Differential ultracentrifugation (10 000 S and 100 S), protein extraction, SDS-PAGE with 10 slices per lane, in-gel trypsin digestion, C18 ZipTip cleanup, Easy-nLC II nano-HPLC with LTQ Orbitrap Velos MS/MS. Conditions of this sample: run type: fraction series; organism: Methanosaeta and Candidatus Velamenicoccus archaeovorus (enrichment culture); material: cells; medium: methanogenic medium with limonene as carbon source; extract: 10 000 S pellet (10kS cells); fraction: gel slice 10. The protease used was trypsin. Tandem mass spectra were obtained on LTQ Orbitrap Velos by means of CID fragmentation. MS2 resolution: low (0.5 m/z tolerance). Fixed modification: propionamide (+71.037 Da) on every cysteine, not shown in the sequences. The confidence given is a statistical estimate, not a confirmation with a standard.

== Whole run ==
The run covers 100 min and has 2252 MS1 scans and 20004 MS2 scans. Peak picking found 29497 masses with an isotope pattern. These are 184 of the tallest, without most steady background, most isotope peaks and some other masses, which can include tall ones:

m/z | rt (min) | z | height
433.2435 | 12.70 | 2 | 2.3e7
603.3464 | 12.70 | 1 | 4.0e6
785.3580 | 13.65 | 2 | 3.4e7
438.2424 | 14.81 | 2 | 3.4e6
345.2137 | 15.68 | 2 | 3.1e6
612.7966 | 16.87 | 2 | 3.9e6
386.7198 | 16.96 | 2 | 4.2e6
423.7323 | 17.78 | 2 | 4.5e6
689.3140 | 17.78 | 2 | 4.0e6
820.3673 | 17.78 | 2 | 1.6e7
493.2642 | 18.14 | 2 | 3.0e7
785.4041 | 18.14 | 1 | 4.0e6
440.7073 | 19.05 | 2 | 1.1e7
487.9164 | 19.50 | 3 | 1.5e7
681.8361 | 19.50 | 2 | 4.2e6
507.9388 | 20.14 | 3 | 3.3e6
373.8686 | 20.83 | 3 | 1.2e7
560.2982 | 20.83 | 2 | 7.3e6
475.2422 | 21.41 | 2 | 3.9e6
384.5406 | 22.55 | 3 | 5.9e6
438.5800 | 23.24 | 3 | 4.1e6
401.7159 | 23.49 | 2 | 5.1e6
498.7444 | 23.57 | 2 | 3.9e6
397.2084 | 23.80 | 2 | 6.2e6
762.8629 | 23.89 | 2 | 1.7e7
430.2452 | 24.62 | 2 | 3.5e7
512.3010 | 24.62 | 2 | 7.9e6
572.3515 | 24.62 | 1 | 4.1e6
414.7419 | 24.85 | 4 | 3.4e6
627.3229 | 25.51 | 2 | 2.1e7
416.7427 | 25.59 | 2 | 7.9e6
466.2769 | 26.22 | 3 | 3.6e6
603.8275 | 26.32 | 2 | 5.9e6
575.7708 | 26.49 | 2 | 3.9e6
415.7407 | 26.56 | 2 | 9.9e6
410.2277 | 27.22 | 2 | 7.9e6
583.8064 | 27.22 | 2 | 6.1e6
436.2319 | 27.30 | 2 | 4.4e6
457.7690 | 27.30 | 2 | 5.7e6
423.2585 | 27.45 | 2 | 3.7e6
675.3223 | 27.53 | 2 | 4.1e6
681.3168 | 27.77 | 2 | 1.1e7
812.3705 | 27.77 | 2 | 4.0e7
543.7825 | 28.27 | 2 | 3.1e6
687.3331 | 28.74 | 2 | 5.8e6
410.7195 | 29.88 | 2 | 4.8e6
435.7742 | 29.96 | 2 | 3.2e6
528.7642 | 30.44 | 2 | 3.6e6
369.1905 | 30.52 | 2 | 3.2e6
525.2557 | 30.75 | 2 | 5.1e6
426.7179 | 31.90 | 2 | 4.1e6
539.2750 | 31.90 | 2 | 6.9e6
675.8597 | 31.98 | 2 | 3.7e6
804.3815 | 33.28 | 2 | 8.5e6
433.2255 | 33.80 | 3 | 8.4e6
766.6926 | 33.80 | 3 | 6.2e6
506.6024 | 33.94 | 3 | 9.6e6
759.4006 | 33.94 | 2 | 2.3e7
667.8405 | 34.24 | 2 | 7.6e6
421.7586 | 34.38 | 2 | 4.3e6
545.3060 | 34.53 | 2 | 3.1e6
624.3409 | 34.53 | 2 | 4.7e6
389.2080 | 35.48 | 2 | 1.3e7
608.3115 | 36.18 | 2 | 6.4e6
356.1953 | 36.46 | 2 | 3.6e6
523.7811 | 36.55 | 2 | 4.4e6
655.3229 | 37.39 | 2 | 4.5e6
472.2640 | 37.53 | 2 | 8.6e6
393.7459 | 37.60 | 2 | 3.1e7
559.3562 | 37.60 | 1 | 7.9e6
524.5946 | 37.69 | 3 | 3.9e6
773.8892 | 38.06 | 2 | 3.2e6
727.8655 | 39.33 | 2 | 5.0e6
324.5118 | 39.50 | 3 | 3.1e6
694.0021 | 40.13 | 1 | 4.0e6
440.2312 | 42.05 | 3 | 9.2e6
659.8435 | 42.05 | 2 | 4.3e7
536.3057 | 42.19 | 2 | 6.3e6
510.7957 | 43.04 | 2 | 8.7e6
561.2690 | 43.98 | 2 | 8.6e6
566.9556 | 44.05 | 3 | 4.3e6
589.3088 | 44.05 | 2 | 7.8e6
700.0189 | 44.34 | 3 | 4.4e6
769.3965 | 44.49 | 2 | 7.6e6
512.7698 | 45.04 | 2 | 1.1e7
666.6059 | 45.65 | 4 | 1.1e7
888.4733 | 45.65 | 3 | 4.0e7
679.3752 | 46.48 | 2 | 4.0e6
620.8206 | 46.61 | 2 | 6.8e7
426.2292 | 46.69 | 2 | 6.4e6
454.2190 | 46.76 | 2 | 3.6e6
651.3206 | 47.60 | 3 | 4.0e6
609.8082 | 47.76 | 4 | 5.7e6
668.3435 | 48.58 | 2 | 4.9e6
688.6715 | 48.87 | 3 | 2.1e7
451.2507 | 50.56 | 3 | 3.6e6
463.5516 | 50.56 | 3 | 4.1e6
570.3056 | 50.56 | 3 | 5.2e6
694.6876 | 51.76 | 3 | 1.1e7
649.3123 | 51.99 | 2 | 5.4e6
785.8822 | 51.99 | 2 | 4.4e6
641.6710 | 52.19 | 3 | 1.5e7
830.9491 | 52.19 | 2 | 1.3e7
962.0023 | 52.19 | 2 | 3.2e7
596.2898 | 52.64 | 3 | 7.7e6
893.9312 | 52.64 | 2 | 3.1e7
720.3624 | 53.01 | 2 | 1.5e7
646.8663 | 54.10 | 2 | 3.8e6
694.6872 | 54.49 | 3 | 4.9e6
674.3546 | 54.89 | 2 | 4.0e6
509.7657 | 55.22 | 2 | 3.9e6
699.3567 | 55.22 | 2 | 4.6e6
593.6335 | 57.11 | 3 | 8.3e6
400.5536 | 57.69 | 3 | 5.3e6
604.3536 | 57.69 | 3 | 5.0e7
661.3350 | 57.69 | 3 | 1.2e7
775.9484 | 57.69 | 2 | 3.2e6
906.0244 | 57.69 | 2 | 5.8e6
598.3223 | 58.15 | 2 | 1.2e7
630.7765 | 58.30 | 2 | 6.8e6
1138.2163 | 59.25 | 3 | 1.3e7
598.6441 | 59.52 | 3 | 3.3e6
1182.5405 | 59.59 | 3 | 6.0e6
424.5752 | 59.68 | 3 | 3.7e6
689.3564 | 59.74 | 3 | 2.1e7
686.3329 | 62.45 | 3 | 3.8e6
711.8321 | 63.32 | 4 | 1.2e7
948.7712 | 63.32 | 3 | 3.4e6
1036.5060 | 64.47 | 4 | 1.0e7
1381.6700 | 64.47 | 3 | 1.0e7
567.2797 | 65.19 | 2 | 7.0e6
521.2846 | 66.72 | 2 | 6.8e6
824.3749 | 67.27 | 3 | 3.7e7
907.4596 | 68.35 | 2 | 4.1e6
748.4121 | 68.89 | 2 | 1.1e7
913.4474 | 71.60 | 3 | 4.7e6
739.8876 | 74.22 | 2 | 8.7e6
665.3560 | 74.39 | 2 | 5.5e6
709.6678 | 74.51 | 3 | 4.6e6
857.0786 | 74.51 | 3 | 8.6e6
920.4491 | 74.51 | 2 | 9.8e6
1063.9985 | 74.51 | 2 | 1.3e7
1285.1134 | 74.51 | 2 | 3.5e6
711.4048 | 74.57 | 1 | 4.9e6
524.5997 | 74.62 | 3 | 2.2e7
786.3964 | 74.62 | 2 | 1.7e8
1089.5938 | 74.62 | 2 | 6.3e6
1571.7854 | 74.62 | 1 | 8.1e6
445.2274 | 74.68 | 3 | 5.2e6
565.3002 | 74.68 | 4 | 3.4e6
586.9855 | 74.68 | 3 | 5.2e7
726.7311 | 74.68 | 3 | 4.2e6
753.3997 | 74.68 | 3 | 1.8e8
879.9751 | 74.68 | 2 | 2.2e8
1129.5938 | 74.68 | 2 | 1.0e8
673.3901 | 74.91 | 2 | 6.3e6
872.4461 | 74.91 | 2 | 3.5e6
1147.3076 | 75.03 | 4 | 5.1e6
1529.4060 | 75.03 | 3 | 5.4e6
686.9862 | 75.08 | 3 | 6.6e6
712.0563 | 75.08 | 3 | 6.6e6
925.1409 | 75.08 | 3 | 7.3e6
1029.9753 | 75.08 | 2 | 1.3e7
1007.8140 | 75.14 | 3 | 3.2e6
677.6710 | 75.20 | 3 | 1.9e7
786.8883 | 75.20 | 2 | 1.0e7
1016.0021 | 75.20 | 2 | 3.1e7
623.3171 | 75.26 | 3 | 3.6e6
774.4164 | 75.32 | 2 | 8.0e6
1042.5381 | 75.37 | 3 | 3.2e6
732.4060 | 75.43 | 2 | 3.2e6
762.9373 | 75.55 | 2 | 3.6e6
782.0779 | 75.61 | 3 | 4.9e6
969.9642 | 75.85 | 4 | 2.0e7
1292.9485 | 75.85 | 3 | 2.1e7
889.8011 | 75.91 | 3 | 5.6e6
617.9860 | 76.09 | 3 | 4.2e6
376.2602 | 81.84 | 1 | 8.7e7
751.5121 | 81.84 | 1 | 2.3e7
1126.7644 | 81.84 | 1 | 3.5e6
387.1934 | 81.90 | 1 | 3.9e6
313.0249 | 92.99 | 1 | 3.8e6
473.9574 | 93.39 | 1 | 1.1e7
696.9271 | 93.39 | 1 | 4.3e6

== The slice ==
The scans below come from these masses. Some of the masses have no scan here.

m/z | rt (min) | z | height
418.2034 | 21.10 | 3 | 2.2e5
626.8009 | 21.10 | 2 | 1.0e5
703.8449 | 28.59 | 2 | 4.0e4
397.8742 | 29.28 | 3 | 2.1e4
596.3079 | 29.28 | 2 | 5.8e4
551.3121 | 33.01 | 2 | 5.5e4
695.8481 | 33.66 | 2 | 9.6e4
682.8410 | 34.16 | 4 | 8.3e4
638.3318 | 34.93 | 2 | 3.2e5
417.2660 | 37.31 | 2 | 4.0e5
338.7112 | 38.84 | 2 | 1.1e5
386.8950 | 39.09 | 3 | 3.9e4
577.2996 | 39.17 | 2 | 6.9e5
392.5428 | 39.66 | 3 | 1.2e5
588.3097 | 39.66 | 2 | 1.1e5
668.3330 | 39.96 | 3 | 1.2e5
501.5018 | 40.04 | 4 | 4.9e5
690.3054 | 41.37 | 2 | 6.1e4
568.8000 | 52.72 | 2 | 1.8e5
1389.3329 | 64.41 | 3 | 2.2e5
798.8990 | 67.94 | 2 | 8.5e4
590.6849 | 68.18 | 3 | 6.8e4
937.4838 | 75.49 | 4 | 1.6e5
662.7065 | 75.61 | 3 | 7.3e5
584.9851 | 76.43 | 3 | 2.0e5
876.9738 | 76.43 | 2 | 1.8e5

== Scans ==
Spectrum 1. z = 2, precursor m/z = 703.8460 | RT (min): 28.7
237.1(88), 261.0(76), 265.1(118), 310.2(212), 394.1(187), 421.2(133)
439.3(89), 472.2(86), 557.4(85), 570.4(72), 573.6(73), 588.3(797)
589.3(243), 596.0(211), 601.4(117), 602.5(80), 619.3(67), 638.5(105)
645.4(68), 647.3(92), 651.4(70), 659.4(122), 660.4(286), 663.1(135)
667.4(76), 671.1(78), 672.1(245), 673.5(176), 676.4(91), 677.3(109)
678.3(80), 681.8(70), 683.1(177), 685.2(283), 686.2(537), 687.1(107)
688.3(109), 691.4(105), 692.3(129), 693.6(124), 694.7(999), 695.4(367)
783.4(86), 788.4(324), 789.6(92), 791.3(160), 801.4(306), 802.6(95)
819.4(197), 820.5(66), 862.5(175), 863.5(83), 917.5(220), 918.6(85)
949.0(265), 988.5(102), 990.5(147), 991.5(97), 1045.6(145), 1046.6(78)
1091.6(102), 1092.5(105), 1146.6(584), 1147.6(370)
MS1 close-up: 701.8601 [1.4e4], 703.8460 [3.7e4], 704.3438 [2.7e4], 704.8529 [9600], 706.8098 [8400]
Peptide: IM(+15.99)TGAESLPGTEGK
ID confidence: 99%
Matched peaks:
694.7	prec-H2O 2+
588.3	y6
1146.6	y12
1147.6	y12 isotope
788.4	y8
801.4	b8-H2O
589.3	y6 isotope
917.5	y9
819.4	b8
1045.6	y11
601.4	b6-H2O
688.3	b7-H2O
988.5	y10
802.6	b8-H2O isotope
789.6	y8 isotope
472.2	b5-H2O
918.6	y9 isotope
261.0	b2
570.4	y6-H2O
619.3	b6
820.5	b8 isotope

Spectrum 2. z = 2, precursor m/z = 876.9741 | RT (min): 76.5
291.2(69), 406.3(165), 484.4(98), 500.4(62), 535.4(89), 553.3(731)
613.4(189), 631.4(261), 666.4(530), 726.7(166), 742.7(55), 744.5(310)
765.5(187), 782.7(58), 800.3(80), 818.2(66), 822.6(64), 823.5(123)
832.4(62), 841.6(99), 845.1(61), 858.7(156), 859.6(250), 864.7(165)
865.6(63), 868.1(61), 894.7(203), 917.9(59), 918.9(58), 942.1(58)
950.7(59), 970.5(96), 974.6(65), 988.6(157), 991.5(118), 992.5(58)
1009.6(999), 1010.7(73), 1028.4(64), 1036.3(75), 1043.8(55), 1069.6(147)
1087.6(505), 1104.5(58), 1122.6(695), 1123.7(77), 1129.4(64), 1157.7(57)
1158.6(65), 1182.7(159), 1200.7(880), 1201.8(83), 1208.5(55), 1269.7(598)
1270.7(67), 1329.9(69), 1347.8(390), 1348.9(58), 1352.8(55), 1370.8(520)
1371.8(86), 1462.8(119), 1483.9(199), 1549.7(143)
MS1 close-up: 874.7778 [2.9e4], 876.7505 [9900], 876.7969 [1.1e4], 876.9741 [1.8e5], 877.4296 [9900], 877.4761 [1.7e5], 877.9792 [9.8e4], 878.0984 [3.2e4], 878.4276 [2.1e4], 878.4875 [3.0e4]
Peptide: GLVITFLDEVLFDSGK
ID confidence: 99%
Matched peaks:
1009.6	y9
1200.7	b11
553.3	y5
1122.6	y10
1269.7	y11
666.4	y6
1370.8	y12
1087.6	b10
1347.8	b12
744.5	b7
631.4	b6
859.6	b8
894.7	y8
1483.9	y13
613.4	b6-H2O
765.5	y7
726.7	b7-H2O
406.3	y4
1182.7	b11-H2O
988.6	b9
1069.6	b10-H2O
1462.8	b13
991.5	y9-H2O
841.6	b8-H2O
484.4	b5
970.5	b9-H2O
535.4	y5-H2O
1371.8	y12 isotope
1201.8	b11 isotope
1123.7	y10 isotope
1010.7	y9 isotope
291.2	y3
1329.9	b12-H2O
1270.7	y11 isotope
868.1	prec-H2O 2+
1348.9	b12 isotope
742.7	y13 2+
1352.8	y12-H2O

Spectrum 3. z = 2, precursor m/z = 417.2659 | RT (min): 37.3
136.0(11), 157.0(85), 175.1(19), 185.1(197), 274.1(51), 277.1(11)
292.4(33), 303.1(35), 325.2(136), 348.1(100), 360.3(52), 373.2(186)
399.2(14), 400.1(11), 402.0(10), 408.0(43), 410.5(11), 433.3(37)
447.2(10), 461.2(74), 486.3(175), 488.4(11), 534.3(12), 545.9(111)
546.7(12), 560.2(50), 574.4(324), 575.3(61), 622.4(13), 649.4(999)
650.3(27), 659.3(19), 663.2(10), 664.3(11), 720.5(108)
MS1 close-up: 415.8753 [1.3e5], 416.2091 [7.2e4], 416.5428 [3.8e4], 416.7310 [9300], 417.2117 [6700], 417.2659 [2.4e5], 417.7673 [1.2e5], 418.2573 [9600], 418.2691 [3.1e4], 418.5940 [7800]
Peptide: IAYLVVR
ID confidence: 99%
Matched peaks:
649.4	y5
185.1	b2
373.2	y3
486.3	y4
325.2	y5 2+
720.5	y6
348.1	b3
157.0	a2 or y1-H2O
461.2	b4
274.1	y2
560.2	b5
433.3	a4
650.3	y5 isotope
175.1	y1

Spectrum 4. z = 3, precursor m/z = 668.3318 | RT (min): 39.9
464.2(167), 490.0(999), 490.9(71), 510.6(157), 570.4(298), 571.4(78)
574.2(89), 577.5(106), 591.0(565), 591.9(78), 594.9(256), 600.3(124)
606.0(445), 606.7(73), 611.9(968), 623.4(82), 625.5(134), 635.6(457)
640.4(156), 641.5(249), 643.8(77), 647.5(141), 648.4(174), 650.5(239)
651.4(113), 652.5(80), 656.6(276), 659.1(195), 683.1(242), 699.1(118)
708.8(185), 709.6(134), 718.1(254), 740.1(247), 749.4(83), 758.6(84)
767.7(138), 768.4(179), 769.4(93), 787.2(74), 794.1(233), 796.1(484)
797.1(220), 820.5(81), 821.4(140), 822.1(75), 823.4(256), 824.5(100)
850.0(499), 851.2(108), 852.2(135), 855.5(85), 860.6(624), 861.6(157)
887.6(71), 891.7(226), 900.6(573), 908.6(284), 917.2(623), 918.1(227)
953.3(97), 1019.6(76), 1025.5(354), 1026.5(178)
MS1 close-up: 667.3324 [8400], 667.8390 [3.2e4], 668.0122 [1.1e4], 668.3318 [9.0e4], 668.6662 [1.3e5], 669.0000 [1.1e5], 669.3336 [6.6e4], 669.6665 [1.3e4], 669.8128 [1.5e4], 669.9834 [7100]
Peptide: VAIEGHTDSDPIKYSGWK
ID confidence: 99%
Matched peaks:
490.0	y8 2+
611.9	y16 3+
860.6	y15 2+
917.2	y16 2+
591.0	y10 2+
796.1	y14 2+
635.6	y17 3+
1025.5	b10
823.4	b8
768.4	y6
1026.5	b10 isotope
648.4	y11 2+
640.4	y5
767.7	y13 2+
699.1	y12 2+
824.5	b8 isotope
769.4	y6 isotope

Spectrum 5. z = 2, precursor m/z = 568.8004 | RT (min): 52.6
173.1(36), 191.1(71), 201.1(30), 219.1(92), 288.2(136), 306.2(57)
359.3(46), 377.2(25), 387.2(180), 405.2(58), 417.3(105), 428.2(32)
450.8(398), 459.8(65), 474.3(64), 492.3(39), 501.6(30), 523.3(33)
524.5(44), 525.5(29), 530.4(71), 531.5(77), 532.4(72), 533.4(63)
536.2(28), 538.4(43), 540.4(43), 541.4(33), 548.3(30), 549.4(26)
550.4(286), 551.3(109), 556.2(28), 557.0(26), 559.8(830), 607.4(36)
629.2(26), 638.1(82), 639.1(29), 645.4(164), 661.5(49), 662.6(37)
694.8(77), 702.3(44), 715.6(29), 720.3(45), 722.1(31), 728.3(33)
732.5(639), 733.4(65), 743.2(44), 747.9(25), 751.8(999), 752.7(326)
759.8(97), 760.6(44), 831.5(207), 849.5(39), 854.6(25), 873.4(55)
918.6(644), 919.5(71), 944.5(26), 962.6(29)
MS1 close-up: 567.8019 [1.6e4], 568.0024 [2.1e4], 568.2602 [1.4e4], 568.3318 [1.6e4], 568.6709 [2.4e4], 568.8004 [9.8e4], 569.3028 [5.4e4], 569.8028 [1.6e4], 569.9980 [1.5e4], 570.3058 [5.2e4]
Peptide: AFSVSDIEIR
ID confidence: 99%
Matched peaks:
559.8	prec-H2O 2+
918.6	y8
732.5	y6
450.8	y8-H2O 2+
831.5	y7
387.2	b4-H2O
645.4	y5
288.2	b3-H2O
417.3	y3
219.1	b2
191.1	a2
919.5	y8 isotope
530.4	y4
459.8	y8 2+
733.4	y6 isotope
474.3	b5-H2O
405.2	b4
306.2	b3
720.3	b7
849.5	b8
492.3	b5
607.4	b6
201.1	b2-H2O
962.6	b9
944.5	b9-H2O
377.2	a4

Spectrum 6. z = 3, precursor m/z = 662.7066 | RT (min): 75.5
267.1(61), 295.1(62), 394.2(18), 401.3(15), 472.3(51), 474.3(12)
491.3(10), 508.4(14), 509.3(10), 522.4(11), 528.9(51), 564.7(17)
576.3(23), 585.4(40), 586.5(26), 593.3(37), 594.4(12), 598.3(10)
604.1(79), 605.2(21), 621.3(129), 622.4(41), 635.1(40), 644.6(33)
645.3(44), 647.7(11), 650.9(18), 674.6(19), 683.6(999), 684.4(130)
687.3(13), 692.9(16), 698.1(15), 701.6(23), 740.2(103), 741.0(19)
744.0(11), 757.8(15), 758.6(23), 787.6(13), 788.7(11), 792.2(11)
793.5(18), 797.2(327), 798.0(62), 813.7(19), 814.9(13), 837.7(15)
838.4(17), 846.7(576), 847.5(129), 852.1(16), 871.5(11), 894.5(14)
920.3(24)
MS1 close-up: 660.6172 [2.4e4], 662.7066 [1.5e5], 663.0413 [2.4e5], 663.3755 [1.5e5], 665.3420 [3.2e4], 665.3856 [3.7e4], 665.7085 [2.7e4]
Peptide: FFVNIPPDDKDLLALLR
ID confidence: 99%
Matched peaks:
683.6	y12 2+
846.7	y15 2+
797.2	y14 2+
621.3	b5
740.2	y13 2+
295.1	b2
267.1	a2
472.3	y4
528.9	y9 2+
622.4	b5 isotope
585.4	y5
635.1	y11 2+
593.3	a5
920.3	y16 2+
701.6	b12 2+

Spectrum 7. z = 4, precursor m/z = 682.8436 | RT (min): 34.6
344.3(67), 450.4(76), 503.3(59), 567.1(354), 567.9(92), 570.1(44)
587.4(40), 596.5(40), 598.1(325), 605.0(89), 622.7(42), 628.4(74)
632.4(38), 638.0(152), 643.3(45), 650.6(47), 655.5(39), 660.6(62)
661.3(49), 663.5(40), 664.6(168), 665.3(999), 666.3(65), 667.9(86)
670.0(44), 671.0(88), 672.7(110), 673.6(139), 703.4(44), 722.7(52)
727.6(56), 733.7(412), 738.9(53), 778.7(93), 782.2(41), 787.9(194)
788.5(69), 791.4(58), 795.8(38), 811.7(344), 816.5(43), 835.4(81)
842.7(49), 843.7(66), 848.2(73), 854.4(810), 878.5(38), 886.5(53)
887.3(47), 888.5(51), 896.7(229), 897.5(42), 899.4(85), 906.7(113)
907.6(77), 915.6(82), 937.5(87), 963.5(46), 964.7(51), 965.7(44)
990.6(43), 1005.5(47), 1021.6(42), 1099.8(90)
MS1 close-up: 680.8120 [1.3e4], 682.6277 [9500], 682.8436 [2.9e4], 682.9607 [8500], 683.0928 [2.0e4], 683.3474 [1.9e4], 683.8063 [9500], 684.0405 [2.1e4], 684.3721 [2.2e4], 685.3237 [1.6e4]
Peptide: APGAAYPTAHPPLAEQQEPDCPIRK
ID confidence: 99%
Matched peaks:
854.4	y23 3+
733.7	y19 3+
811.7	y21 3+
598.1	y15 3+
896.7	y15 2+
787.9	y20 3+
906.7	b18-H2O 2+
1099.8	y19 2+ or b21-H2O 2+
937.5	b10
899.4	y7
915.6	b18 2+
835.4	y22 3+
628.4	b7
1021.6	b20 2+

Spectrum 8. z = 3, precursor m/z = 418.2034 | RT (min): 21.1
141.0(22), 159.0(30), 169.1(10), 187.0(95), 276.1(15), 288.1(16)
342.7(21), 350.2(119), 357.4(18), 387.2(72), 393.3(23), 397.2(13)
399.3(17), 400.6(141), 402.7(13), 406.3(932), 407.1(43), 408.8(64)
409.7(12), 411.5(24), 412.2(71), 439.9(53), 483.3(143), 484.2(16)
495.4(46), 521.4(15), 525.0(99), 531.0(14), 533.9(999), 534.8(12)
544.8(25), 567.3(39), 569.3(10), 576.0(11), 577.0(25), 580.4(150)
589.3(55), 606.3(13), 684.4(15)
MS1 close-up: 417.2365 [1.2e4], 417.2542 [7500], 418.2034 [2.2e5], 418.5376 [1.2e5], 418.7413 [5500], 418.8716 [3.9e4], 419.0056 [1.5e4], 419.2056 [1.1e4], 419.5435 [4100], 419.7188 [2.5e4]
Peptide: GETSGHYQFVK
ID confidence: 99%
Matched peaks:
533.9	y9 2+
483.3	y8 2+
350.2	y9-H2O 3+
525.0	y9-H2O 2+
187.0	b2
589.3	y10-H2O 2+
439.9	y7 2+
495.4	b9-H2O 2+
159.0	a2
544.8	b10-H2O 2+
411.5	y6 2+
393.3	y3
342.7	y5 2+

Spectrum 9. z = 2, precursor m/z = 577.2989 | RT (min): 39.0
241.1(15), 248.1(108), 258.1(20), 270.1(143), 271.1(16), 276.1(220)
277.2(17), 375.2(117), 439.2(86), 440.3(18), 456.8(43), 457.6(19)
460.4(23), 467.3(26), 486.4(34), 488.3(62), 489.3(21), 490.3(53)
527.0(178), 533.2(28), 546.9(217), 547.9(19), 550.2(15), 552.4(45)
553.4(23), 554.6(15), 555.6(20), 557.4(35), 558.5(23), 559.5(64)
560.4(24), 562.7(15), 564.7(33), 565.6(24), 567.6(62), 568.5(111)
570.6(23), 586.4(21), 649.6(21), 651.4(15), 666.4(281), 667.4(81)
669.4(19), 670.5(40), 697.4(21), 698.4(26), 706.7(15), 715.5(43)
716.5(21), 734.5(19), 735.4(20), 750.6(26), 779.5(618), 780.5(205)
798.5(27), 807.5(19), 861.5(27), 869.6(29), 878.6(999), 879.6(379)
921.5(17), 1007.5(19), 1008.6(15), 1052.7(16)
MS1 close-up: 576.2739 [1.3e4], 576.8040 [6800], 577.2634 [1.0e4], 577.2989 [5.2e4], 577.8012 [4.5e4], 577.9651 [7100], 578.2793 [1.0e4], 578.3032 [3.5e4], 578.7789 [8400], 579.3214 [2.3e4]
Peptide: TCVINIYEK
ID confidence: 99%
Matched peaks:
878.6	y7
779.5	y6
879.6	y7 isotope
666.4	y5
276.1	b2 or y2
780.5	y6 isotope
527.0	y8 2+
375.2	b3
568.5	prec-H2O 2+
248.1	a2
439.2	y3
667.4	y5 isotope
488.3	b4
552.4	y4
715.5	b6
698.4	b6-NH3
460.4	a4
697.4	b6-H2O
716.5	b6 isotope
489.3	b4 isotope
1007.5	b8
440.3	y3 isotope
1008.6	b8 isotope

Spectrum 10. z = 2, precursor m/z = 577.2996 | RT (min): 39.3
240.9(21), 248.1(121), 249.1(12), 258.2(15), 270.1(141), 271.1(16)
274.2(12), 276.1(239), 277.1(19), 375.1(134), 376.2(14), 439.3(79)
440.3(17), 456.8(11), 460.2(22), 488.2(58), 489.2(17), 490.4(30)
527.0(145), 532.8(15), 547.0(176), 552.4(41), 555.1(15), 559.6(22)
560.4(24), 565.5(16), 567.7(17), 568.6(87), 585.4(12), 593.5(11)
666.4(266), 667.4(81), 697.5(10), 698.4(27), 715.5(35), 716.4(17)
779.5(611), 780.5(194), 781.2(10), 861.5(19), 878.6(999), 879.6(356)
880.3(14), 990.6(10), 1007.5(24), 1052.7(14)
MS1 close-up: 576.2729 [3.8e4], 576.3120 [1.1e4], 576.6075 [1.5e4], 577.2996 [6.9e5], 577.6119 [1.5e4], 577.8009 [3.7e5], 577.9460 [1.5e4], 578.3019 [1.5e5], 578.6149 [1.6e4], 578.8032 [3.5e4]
The same precursor as scan 9 and at about the same time. The peaks in common include scan 9's b6, b8, y3, y4, y5, y6, y7 and y8 2+.
Peptide: TCVINIYEK
ID confidence: 99%
Matched peaks:
878.6	y7
779.5	y6
879.6	y7 isotope
666.4	y5
276.1	b2 or y2
780.5	y6 isotope
527.0	y8 2+
375.1	b3
248.1	a2
568.6	prec-H2O 2+
667.4	y5 isotope
439.3	y3
488.2	b4
552.4	y4
715.5	b6
698.4	b6-NH3
1007.5	b8
489.2	b4 isotope
716.4	b6 isotope
440.3	y3 isotope
376.2	b3 isotope

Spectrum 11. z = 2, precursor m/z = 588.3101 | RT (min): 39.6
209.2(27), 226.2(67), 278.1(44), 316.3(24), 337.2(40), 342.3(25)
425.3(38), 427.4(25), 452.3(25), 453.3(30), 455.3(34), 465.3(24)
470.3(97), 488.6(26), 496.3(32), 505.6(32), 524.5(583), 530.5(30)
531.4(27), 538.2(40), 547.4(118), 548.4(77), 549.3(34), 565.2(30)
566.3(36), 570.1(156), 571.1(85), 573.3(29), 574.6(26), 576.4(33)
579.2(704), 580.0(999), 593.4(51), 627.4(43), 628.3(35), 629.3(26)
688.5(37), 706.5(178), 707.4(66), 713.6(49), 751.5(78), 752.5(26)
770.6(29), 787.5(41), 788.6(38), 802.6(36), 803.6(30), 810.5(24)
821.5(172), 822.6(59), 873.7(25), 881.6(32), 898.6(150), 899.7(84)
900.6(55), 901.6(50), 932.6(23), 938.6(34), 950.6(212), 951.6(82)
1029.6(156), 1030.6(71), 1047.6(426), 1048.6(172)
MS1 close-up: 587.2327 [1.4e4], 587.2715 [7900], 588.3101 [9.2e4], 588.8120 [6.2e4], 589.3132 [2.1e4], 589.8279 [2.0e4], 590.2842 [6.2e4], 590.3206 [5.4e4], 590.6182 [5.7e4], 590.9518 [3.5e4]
Peptide: KPEDLPAFMK
ID confidence: 99%
Matched peaks:
579.2	prec-H2O 2+
524.5	y9 2+
1047.6	y9
950.6	y8
706.5	y6
1048.6	y9 isotope
821.5	y7
1029.6	b9
898.6	b8
470.3	b4
899.7	b8 isotope
951.6	y8 isotope
751.5	b7
226.2	b2
707.4	y6 isotope
822.6	y7 isotope
593.4	y5
337.2	b3-H2O
425.3	y3
566.3	b5-NH3
576.4	y5-NH3
496.3	y4
881.6	b8-NH3
453.3	b4-NH3
209.2	b2-NH3
752.5	b7 isotope
452.3	b4-H2O
932.6	y8-H2O

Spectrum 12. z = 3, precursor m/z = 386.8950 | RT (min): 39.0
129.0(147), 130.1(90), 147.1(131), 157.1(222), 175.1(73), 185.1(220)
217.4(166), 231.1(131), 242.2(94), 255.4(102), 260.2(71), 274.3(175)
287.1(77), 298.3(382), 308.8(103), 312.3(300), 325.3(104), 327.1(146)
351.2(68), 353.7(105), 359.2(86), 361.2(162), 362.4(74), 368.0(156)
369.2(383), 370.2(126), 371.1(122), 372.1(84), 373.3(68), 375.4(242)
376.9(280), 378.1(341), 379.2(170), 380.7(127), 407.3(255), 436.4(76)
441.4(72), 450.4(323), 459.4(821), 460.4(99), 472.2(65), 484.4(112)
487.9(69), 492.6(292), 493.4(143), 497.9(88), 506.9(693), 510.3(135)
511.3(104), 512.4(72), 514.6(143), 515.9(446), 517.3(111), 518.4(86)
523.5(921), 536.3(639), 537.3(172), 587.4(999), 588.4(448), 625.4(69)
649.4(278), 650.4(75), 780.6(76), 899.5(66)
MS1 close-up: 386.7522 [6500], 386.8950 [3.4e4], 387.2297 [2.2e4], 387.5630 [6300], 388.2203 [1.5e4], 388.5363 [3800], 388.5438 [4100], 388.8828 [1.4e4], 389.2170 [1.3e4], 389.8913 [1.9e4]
Peptide: LKHMLEFLK
ID confidence: 99%
Matched peaks:
523.5	y8 2+
459.4	y7 2+
506.9	b8 2+
536.3	y4
450.4	b7 2+
312.3	b5 2+
376.9	b6 2+
649.4	y5
407.3	y3
537.3	y4 isotope
361.2	b3-H2O
129.0	y1-H2O
510.3	b4
147.1	y1
325.3	y5 2+
242.2	b2
497.9	b8-H2O 2+
780.6	y6
650.4	y5 isotope
441.4	b7-H2O 2+
260.2	y2
351.2	a3
899.5	b7

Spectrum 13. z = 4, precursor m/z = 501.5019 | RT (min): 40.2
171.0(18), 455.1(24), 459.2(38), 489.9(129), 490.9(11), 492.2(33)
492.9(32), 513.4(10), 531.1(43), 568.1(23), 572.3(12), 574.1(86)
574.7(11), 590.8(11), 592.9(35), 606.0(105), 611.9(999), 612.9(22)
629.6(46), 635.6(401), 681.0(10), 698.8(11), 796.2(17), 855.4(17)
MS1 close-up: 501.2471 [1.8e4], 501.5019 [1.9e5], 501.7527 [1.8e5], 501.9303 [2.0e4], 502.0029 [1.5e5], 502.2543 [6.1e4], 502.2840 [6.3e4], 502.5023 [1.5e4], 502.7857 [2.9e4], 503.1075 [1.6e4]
The same neutral mass as scan 4, at another charge and at about the same time. Shared peaks include that scan's y8 2+, y16 3+ and y17 3+.
Peptide: VAIEGHTDSDPIKYSGWK
ID confidence: 90%
Matched peaks:
611.9	y16 3+
635.6	y17 3+
489.9	y8 2+
606.0	y16-H2O 3+ or y16-NH3 3+
574.1	y15 3+
531.1	y14 3+
459.2	y4-H2O

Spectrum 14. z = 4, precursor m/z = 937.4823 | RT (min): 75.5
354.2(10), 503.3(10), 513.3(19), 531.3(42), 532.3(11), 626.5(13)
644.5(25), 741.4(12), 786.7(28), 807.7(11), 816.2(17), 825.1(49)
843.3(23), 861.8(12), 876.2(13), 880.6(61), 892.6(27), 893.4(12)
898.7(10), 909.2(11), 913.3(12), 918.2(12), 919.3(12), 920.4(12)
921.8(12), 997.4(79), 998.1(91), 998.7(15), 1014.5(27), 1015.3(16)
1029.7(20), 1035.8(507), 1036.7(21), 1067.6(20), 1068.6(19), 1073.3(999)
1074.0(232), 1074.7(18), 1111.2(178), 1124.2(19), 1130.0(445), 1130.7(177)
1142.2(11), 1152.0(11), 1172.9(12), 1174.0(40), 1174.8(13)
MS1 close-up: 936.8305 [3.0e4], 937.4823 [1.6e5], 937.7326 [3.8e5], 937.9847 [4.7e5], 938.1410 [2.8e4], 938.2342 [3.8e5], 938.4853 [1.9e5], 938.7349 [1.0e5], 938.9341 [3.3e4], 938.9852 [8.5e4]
Peptide: GGDMGIINPAEQFDKFNEVIATLDAGAVSPIFKGPK
ID confidence: 90%
Matched peaks:
1073.3	y30 3+
1130.0	y32 3+
997.4	y28 3+
531.3	b6
786.7	y7
1014.5	y20 2+
644.5	b7
843.3	y17 2+
532.3	b6 isotope

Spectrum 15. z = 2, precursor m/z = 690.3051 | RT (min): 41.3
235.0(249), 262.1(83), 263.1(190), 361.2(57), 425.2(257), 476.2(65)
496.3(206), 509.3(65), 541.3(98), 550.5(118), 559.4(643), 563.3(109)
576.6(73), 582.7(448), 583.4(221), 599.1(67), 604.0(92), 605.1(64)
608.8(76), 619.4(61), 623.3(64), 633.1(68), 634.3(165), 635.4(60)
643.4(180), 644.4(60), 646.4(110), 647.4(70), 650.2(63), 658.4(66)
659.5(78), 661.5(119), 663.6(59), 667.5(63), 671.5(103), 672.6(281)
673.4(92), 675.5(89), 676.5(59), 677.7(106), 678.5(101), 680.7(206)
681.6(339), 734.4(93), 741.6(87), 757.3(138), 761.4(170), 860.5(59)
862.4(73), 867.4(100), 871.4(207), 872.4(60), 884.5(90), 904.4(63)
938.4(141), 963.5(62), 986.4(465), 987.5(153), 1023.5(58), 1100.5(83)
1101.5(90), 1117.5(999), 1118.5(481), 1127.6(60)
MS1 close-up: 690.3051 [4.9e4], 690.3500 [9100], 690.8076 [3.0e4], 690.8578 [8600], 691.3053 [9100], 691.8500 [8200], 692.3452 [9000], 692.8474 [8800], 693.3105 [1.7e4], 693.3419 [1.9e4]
Peptide: YVMDNNFAYSR
ID confidence: 99%
Matched peaks:
1117.5	y9
559.4	y9 2+
986.4	y8
681.6	prec-H2O 2+
425.2	y3
235.0	a2
871.4	y7
496.3	y4
263.1	b2
643.4	y5
987.5	y8 isotope
938.4	b8-NH3
757.3	y6
867.4	b7-NH3
1101.5	b9-NH3
884.5	b7
1100.5	b9-H2O or y9-NH3
262.1	y2
608.8	y10 2+
509.3	b4
623.3	b5
644.4	y5 isotope
872.4	y7 isotope

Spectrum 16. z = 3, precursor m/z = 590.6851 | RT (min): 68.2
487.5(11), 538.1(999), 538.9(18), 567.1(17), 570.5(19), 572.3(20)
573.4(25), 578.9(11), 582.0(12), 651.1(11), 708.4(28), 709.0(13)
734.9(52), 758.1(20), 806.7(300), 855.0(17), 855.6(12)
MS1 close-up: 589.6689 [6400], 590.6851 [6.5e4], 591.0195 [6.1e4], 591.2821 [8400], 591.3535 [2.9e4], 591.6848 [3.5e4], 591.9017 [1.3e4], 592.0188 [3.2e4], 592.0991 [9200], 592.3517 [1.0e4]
Peptide: ASPVDLTLPEKFVILK
ID confidence: 90%
Matched peaks:
538.1	y14 3+
806.7	y14 2+
708.4	y12 2+

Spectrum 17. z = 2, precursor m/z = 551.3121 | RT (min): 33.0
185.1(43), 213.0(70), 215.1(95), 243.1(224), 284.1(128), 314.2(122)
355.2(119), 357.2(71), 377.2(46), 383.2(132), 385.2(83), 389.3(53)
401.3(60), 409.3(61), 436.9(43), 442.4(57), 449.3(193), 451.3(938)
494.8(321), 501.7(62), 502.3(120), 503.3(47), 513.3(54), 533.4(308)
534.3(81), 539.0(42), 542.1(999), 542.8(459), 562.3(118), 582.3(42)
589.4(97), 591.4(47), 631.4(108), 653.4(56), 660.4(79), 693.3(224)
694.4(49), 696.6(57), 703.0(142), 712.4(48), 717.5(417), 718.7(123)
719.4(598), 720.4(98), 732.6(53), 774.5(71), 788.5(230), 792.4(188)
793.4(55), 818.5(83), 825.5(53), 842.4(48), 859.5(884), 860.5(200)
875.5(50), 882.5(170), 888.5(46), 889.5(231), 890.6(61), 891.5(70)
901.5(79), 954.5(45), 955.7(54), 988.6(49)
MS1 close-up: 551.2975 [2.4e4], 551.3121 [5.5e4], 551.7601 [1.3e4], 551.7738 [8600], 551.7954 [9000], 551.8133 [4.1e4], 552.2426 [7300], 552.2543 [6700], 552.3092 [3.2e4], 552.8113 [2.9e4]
Peptide: LEAAGATVELK
ID confidence: 99%
Matched peaks:
542.1	prec-H2O 2+
859.5	y9
717.5	y7
494.8	y10 2+
788.5	y8
243.1	b2
860.5	y9 isotope
314.2	b3
589.4	y5
215.1	a2
385.2	b4
660.4	y6
357.2	a4
513.3	b6
389.3	y3
988.6	y10
842.4	b9

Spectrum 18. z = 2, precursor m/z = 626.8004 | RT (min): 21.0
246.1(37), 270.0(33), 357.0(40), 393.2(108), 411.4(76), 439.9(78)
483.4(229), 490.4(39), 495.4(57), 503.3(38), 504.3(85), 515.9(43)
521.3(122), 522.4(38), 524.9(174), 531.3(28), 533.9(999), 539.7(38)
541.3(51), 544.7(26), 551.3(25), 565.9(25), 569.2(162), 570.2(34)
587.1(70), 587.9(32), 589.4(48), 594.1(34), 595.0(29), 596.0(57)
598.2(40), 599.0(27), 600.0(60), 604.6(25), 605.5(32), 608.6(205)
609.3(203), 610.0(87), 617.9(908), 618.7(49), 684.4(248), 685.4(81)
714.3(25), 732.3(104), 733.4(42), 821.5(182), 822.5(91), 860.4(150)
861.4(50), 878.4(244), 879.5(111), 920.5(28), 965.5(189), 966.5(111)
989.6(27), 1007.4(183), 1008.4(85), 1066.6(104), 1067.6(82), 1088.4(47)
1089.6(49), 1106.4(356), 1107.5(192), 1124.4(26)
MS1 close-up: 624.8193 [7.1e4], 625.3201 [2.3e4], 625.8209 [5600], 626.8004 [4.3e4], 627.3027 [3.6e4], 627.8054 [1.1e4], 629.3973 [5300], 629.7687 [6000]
Same neutral mass as scan 8, at another charge and at about the same time. Shared peaks include that scan's y3, y6 2+, y7 2+, y8 2+ and y9 2+.
Peptide: GETSGHYQFVK
ID confidence: 99%
Matched peaks:
533.9	y9 2+
617.9	prec-H2O 2+
1106.4	b10
684.4	y5
878.4	y7
483.4	y8 2+
1107.5	b10 isotope
965.5	y8
1007.4	b9
821.5	y6
524.9	y9-H2O 2+
569.2	b6
860.4	b8
521.3	y4
966.5	y8 isotope
879.5	y7 isotope
393.2	y3
732.3	b7
1066.6	y9
822.5	y6 isotope
1008.4	b9 isotope
504.3	y4-NH3 or b9 2+
1067.6	y9 isotope
685.4	y5 isotope
439.9	y7 2+
411.4	y6 2+
1089.6	b10-NH3
1088.4	b10-H2O
733.4	b7 isotope
503.3	y4-H2O
522.4	y4 isotope
246.1	y2
570.2	b6 isotope
270.0	b3-H2O
714.3	b7-H2O
551.3	b6-H2O

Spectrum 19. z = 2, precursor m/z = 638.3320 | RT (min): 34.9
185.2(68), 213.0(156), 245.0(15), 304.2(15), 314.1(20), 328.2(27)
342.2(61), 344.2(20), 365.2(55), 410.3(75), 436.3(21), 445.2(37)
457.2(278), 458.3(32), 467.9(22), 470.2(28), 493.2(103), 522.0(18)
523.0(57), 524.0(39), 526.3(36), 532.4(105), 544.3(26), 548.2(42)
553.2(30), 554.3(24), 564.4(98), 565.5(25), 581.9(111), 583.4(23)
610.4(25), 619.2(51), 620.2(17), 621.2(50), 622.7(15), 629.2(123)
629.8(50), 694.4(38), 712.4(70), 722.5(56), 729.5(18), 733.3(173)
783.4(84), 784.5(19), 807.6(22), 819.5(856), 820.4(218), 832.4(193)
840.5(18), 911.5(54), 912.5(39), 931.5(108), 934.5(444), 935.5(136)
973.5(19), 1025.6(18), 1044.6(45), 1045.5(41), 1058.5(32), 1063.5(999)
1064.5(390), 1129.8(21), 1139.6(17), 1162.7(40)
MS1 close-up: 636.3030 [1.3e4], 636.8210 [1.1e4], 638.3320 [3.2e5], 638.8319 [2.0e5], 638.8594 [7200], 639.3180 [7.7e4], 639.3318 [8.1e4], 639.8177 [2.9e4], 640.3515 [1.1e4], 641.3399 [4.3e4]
Peptide: no reliable match

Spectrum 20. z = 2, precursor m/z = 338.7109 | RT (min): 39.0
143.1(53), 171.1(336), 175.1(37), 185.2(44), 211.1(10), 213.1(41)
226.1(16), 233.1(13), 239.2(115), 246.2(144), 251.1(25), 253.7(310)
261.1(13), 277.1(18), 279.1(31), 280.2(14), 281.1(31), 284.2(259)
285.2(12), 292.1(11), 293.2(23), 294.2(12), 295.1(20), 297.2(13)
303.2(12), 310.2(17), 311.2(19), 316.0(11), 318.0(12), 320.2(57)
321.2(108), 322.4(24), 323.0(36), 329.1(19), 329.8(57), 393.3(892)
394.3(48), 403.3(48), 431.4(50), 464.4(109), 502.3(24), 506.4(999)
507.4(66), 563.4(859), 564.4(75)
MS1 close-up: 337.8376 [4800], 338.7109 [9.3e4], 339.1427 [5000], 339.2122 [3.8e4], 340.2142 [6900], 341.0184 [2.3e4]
Peptide: unassigned

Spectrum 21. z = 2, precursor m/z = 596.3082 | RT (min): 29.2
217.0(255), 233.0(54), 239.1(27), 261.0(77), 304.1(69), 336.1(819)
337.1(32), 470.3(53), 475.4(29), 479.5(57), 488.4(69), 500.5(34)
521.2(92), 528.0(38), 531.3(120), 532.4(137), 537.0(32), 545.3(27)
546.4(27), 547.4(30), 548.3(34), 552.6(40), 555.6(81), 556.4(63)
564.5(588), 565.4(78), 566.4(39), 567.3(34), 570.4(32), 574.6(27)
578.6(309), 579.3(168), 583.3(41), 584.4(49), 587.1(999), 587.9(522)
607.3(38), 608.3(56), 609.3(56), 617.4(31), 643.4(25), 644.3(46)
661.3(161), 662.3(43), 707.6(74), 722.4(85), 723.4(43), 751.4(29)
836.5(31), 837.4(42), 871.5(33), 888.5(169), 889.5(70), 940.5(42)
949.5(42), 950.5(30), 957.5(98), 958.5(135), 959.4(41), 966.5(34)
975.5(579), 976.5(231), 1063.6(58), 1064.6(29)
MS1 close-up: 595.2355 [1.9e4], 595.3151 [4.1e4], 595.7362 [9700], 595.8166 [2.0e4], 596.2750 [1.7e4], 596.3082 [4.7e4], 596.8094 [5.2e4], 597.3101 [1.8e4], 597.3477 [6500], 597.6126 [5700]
Relative to scan 11, the neutral mass is about 16.00 Da heavier. The peaks in common include scan 11's b4 and b7. Moved by the same mass: that scan's y5 to 609.3, y6 to 722.4, y7 to 837.4, y8 to 966.5, y9 to 1063.6.
Peptide: KPEDLPAFM(+15.99)K
ID confidence: 99%
Matched peaks:
587.1	prec-H2O 2+
532.4	y9 2+
722.4	y6
1063.6	y9
609.3	y5
470.3	b4
949.5	y8-NH3
837.4	y7
583.3	b5
966.5	y8
950.5	y8-NH3 isotope
751.4	b7
1064.6	y9 isotope

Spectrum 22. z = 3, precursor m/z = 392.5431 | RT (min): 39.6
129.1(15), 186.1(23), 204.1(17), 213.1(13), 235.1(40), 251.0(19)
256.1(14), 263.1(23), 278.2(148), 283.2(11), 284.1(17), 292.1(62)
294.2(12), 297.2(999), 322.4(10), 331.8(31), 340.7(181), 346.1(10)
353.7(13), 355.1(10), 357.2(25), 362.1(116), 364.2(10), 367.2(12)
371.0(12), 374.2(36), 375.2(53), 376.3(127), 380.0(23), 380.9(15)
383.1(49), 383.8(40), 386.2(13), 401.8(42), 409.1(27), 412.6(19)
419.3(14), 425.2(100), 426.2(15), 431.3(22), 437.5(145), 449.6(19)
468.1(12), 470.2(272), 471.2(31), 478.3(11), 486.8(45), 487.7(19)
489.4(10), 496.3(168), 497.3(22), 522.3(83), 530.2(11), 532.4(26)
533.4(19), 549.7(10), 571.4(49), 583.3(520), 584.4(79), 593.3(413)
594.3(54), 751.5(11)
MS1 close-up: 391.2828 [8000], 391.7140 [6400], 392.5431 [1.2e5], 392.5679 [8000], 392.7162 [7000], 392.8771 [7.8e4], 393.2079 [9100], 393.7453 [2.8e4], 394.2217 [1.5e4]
Same neutral mass as scan 11, in a different charge state and at about the same time. Shared peaks include scan 11's b4, y3, y4 and y5.
Peptide: KPEDLPAFMK
ID confidence: 99%
Matched peaks:
297.2	y5 2+
583.3	b5
593.3	y5
470.2	b4
340.7	b6 2+
496.3	y4
278.2	y2
376.3	b7 2+
425.2	y3
584.4	b5 isotope
292.1	b5 2+
594.3	y5 isotope
331.8	b6-H2O 2+
471.2	b4 isotope
497.3	y4 isotope
426.2	y3 isotope

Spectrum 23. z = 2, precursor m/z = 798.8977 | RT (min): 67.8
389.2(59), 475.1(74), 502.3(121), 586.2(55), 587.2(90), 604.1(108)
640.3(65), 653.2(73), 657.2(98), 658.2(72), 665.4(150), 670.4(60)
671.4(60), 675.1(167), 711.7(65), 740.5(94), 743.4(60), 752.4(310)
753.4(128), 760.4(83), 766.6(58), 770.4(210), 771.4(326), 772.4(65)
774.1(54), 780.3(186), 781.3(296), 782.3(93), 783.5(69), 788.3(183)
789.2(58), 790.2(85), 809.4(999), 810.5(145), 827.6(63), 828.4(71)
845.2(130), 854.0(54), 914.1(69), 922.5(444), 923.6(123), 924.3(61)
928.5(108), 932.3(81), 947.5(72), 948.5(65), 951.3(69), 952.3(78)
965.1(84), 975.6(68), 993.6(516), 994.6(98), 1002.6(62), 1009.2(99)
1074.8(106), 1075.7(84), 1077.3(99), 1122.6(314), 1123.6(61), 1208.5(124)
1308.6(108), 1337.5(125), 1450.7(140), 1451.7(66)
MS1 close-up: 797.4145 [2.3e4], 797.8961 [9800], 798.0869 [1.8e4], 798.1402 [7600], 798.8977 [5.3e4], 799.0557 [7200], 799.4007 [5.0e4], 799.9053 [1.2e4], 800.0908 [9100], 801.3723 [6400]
Peptide: SSNWEALGSYLEIK
ID confidence: 99%
Matched peaks:
809.4	y7
993.6	y9
922.5	y8
771.4	b7-NH3
1122.6	y10
752.4	y6
770.4	b7-H2O
788.3	b7
675.1	b6
665.4	y5
810.5	y7 isotope
1450.7	b13
845.2	b8
753.4	y6 isotope
1337.5	b12
1208.5	b11
923.6	y8 isotope
502.3	y4
1308.6	y11
604.1	b5
994.6	y9 isotope
657.2	b6-H2O
587.2	b5-NH3
790.2	prec-H2O 2+
760.4	a7
932.3	b9
475.1	b4
828.4	b8-NH3
975.6	y9-H2O
1451.7	b13 isotope
772.4	b7-NH3 isotope
1123.6	y10 isotope
389.2	y3
789.2	b7 isotope
586.2	b5-H2O

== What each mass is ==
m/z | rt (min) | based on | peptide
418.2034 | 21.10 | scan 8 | GETSGHYQFVK
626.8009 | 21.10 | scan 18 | GETSGHYQFVK
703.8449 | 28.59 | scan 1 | IM(+15.99)TGAESLPGTEGK
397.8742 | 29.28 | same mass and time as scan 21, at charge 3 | KPEDLPAFM(+15.99)K
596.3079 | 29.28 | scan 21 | KPEDLPAFM(+15.99)K
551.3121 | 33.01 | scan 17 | LEAAGATVELK
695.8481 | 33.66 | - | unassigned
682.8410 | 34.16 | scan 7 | APGAAYPTAHPPLAEQQEPDCPIRK
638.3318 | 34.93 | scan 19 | unassigned
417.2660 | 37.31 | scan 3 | IAYLVVR
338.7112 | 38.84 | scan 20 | unassigned
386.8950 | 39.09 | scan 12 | LKHMLEFLK
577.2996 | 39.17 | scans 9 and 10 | TCVINIYEK
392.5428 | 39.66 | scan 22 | KPEDLPAFMK
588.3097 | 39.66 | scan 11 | KPEDLPAFMK
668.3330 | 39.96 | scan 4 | VAIEGHTDSDPIKYSGWK
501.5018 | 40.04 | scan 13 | VAIEGHTDSDPIKYSGWK
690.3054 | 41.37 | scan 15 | YVMDNNFAYSR
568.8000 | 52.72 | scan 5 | AFSVSDIEIR
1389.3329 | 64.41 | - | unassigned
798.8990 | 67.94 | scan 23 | SSNWEALGSYLEIK
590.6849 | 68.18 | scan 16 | ASPVDLTLPEKFVILK
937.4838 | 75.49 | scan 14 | GGDMGIINPAEQFDKFNEVIATLDAGAVSPIFKGPK
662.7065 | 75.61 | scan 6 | FFVNIPPDDKDLLALLR
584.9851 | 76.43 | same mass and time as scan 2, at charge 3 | GLVITFLDEVLFDSGK
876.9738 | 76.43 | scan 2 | GLVITFLDEVLFDSGK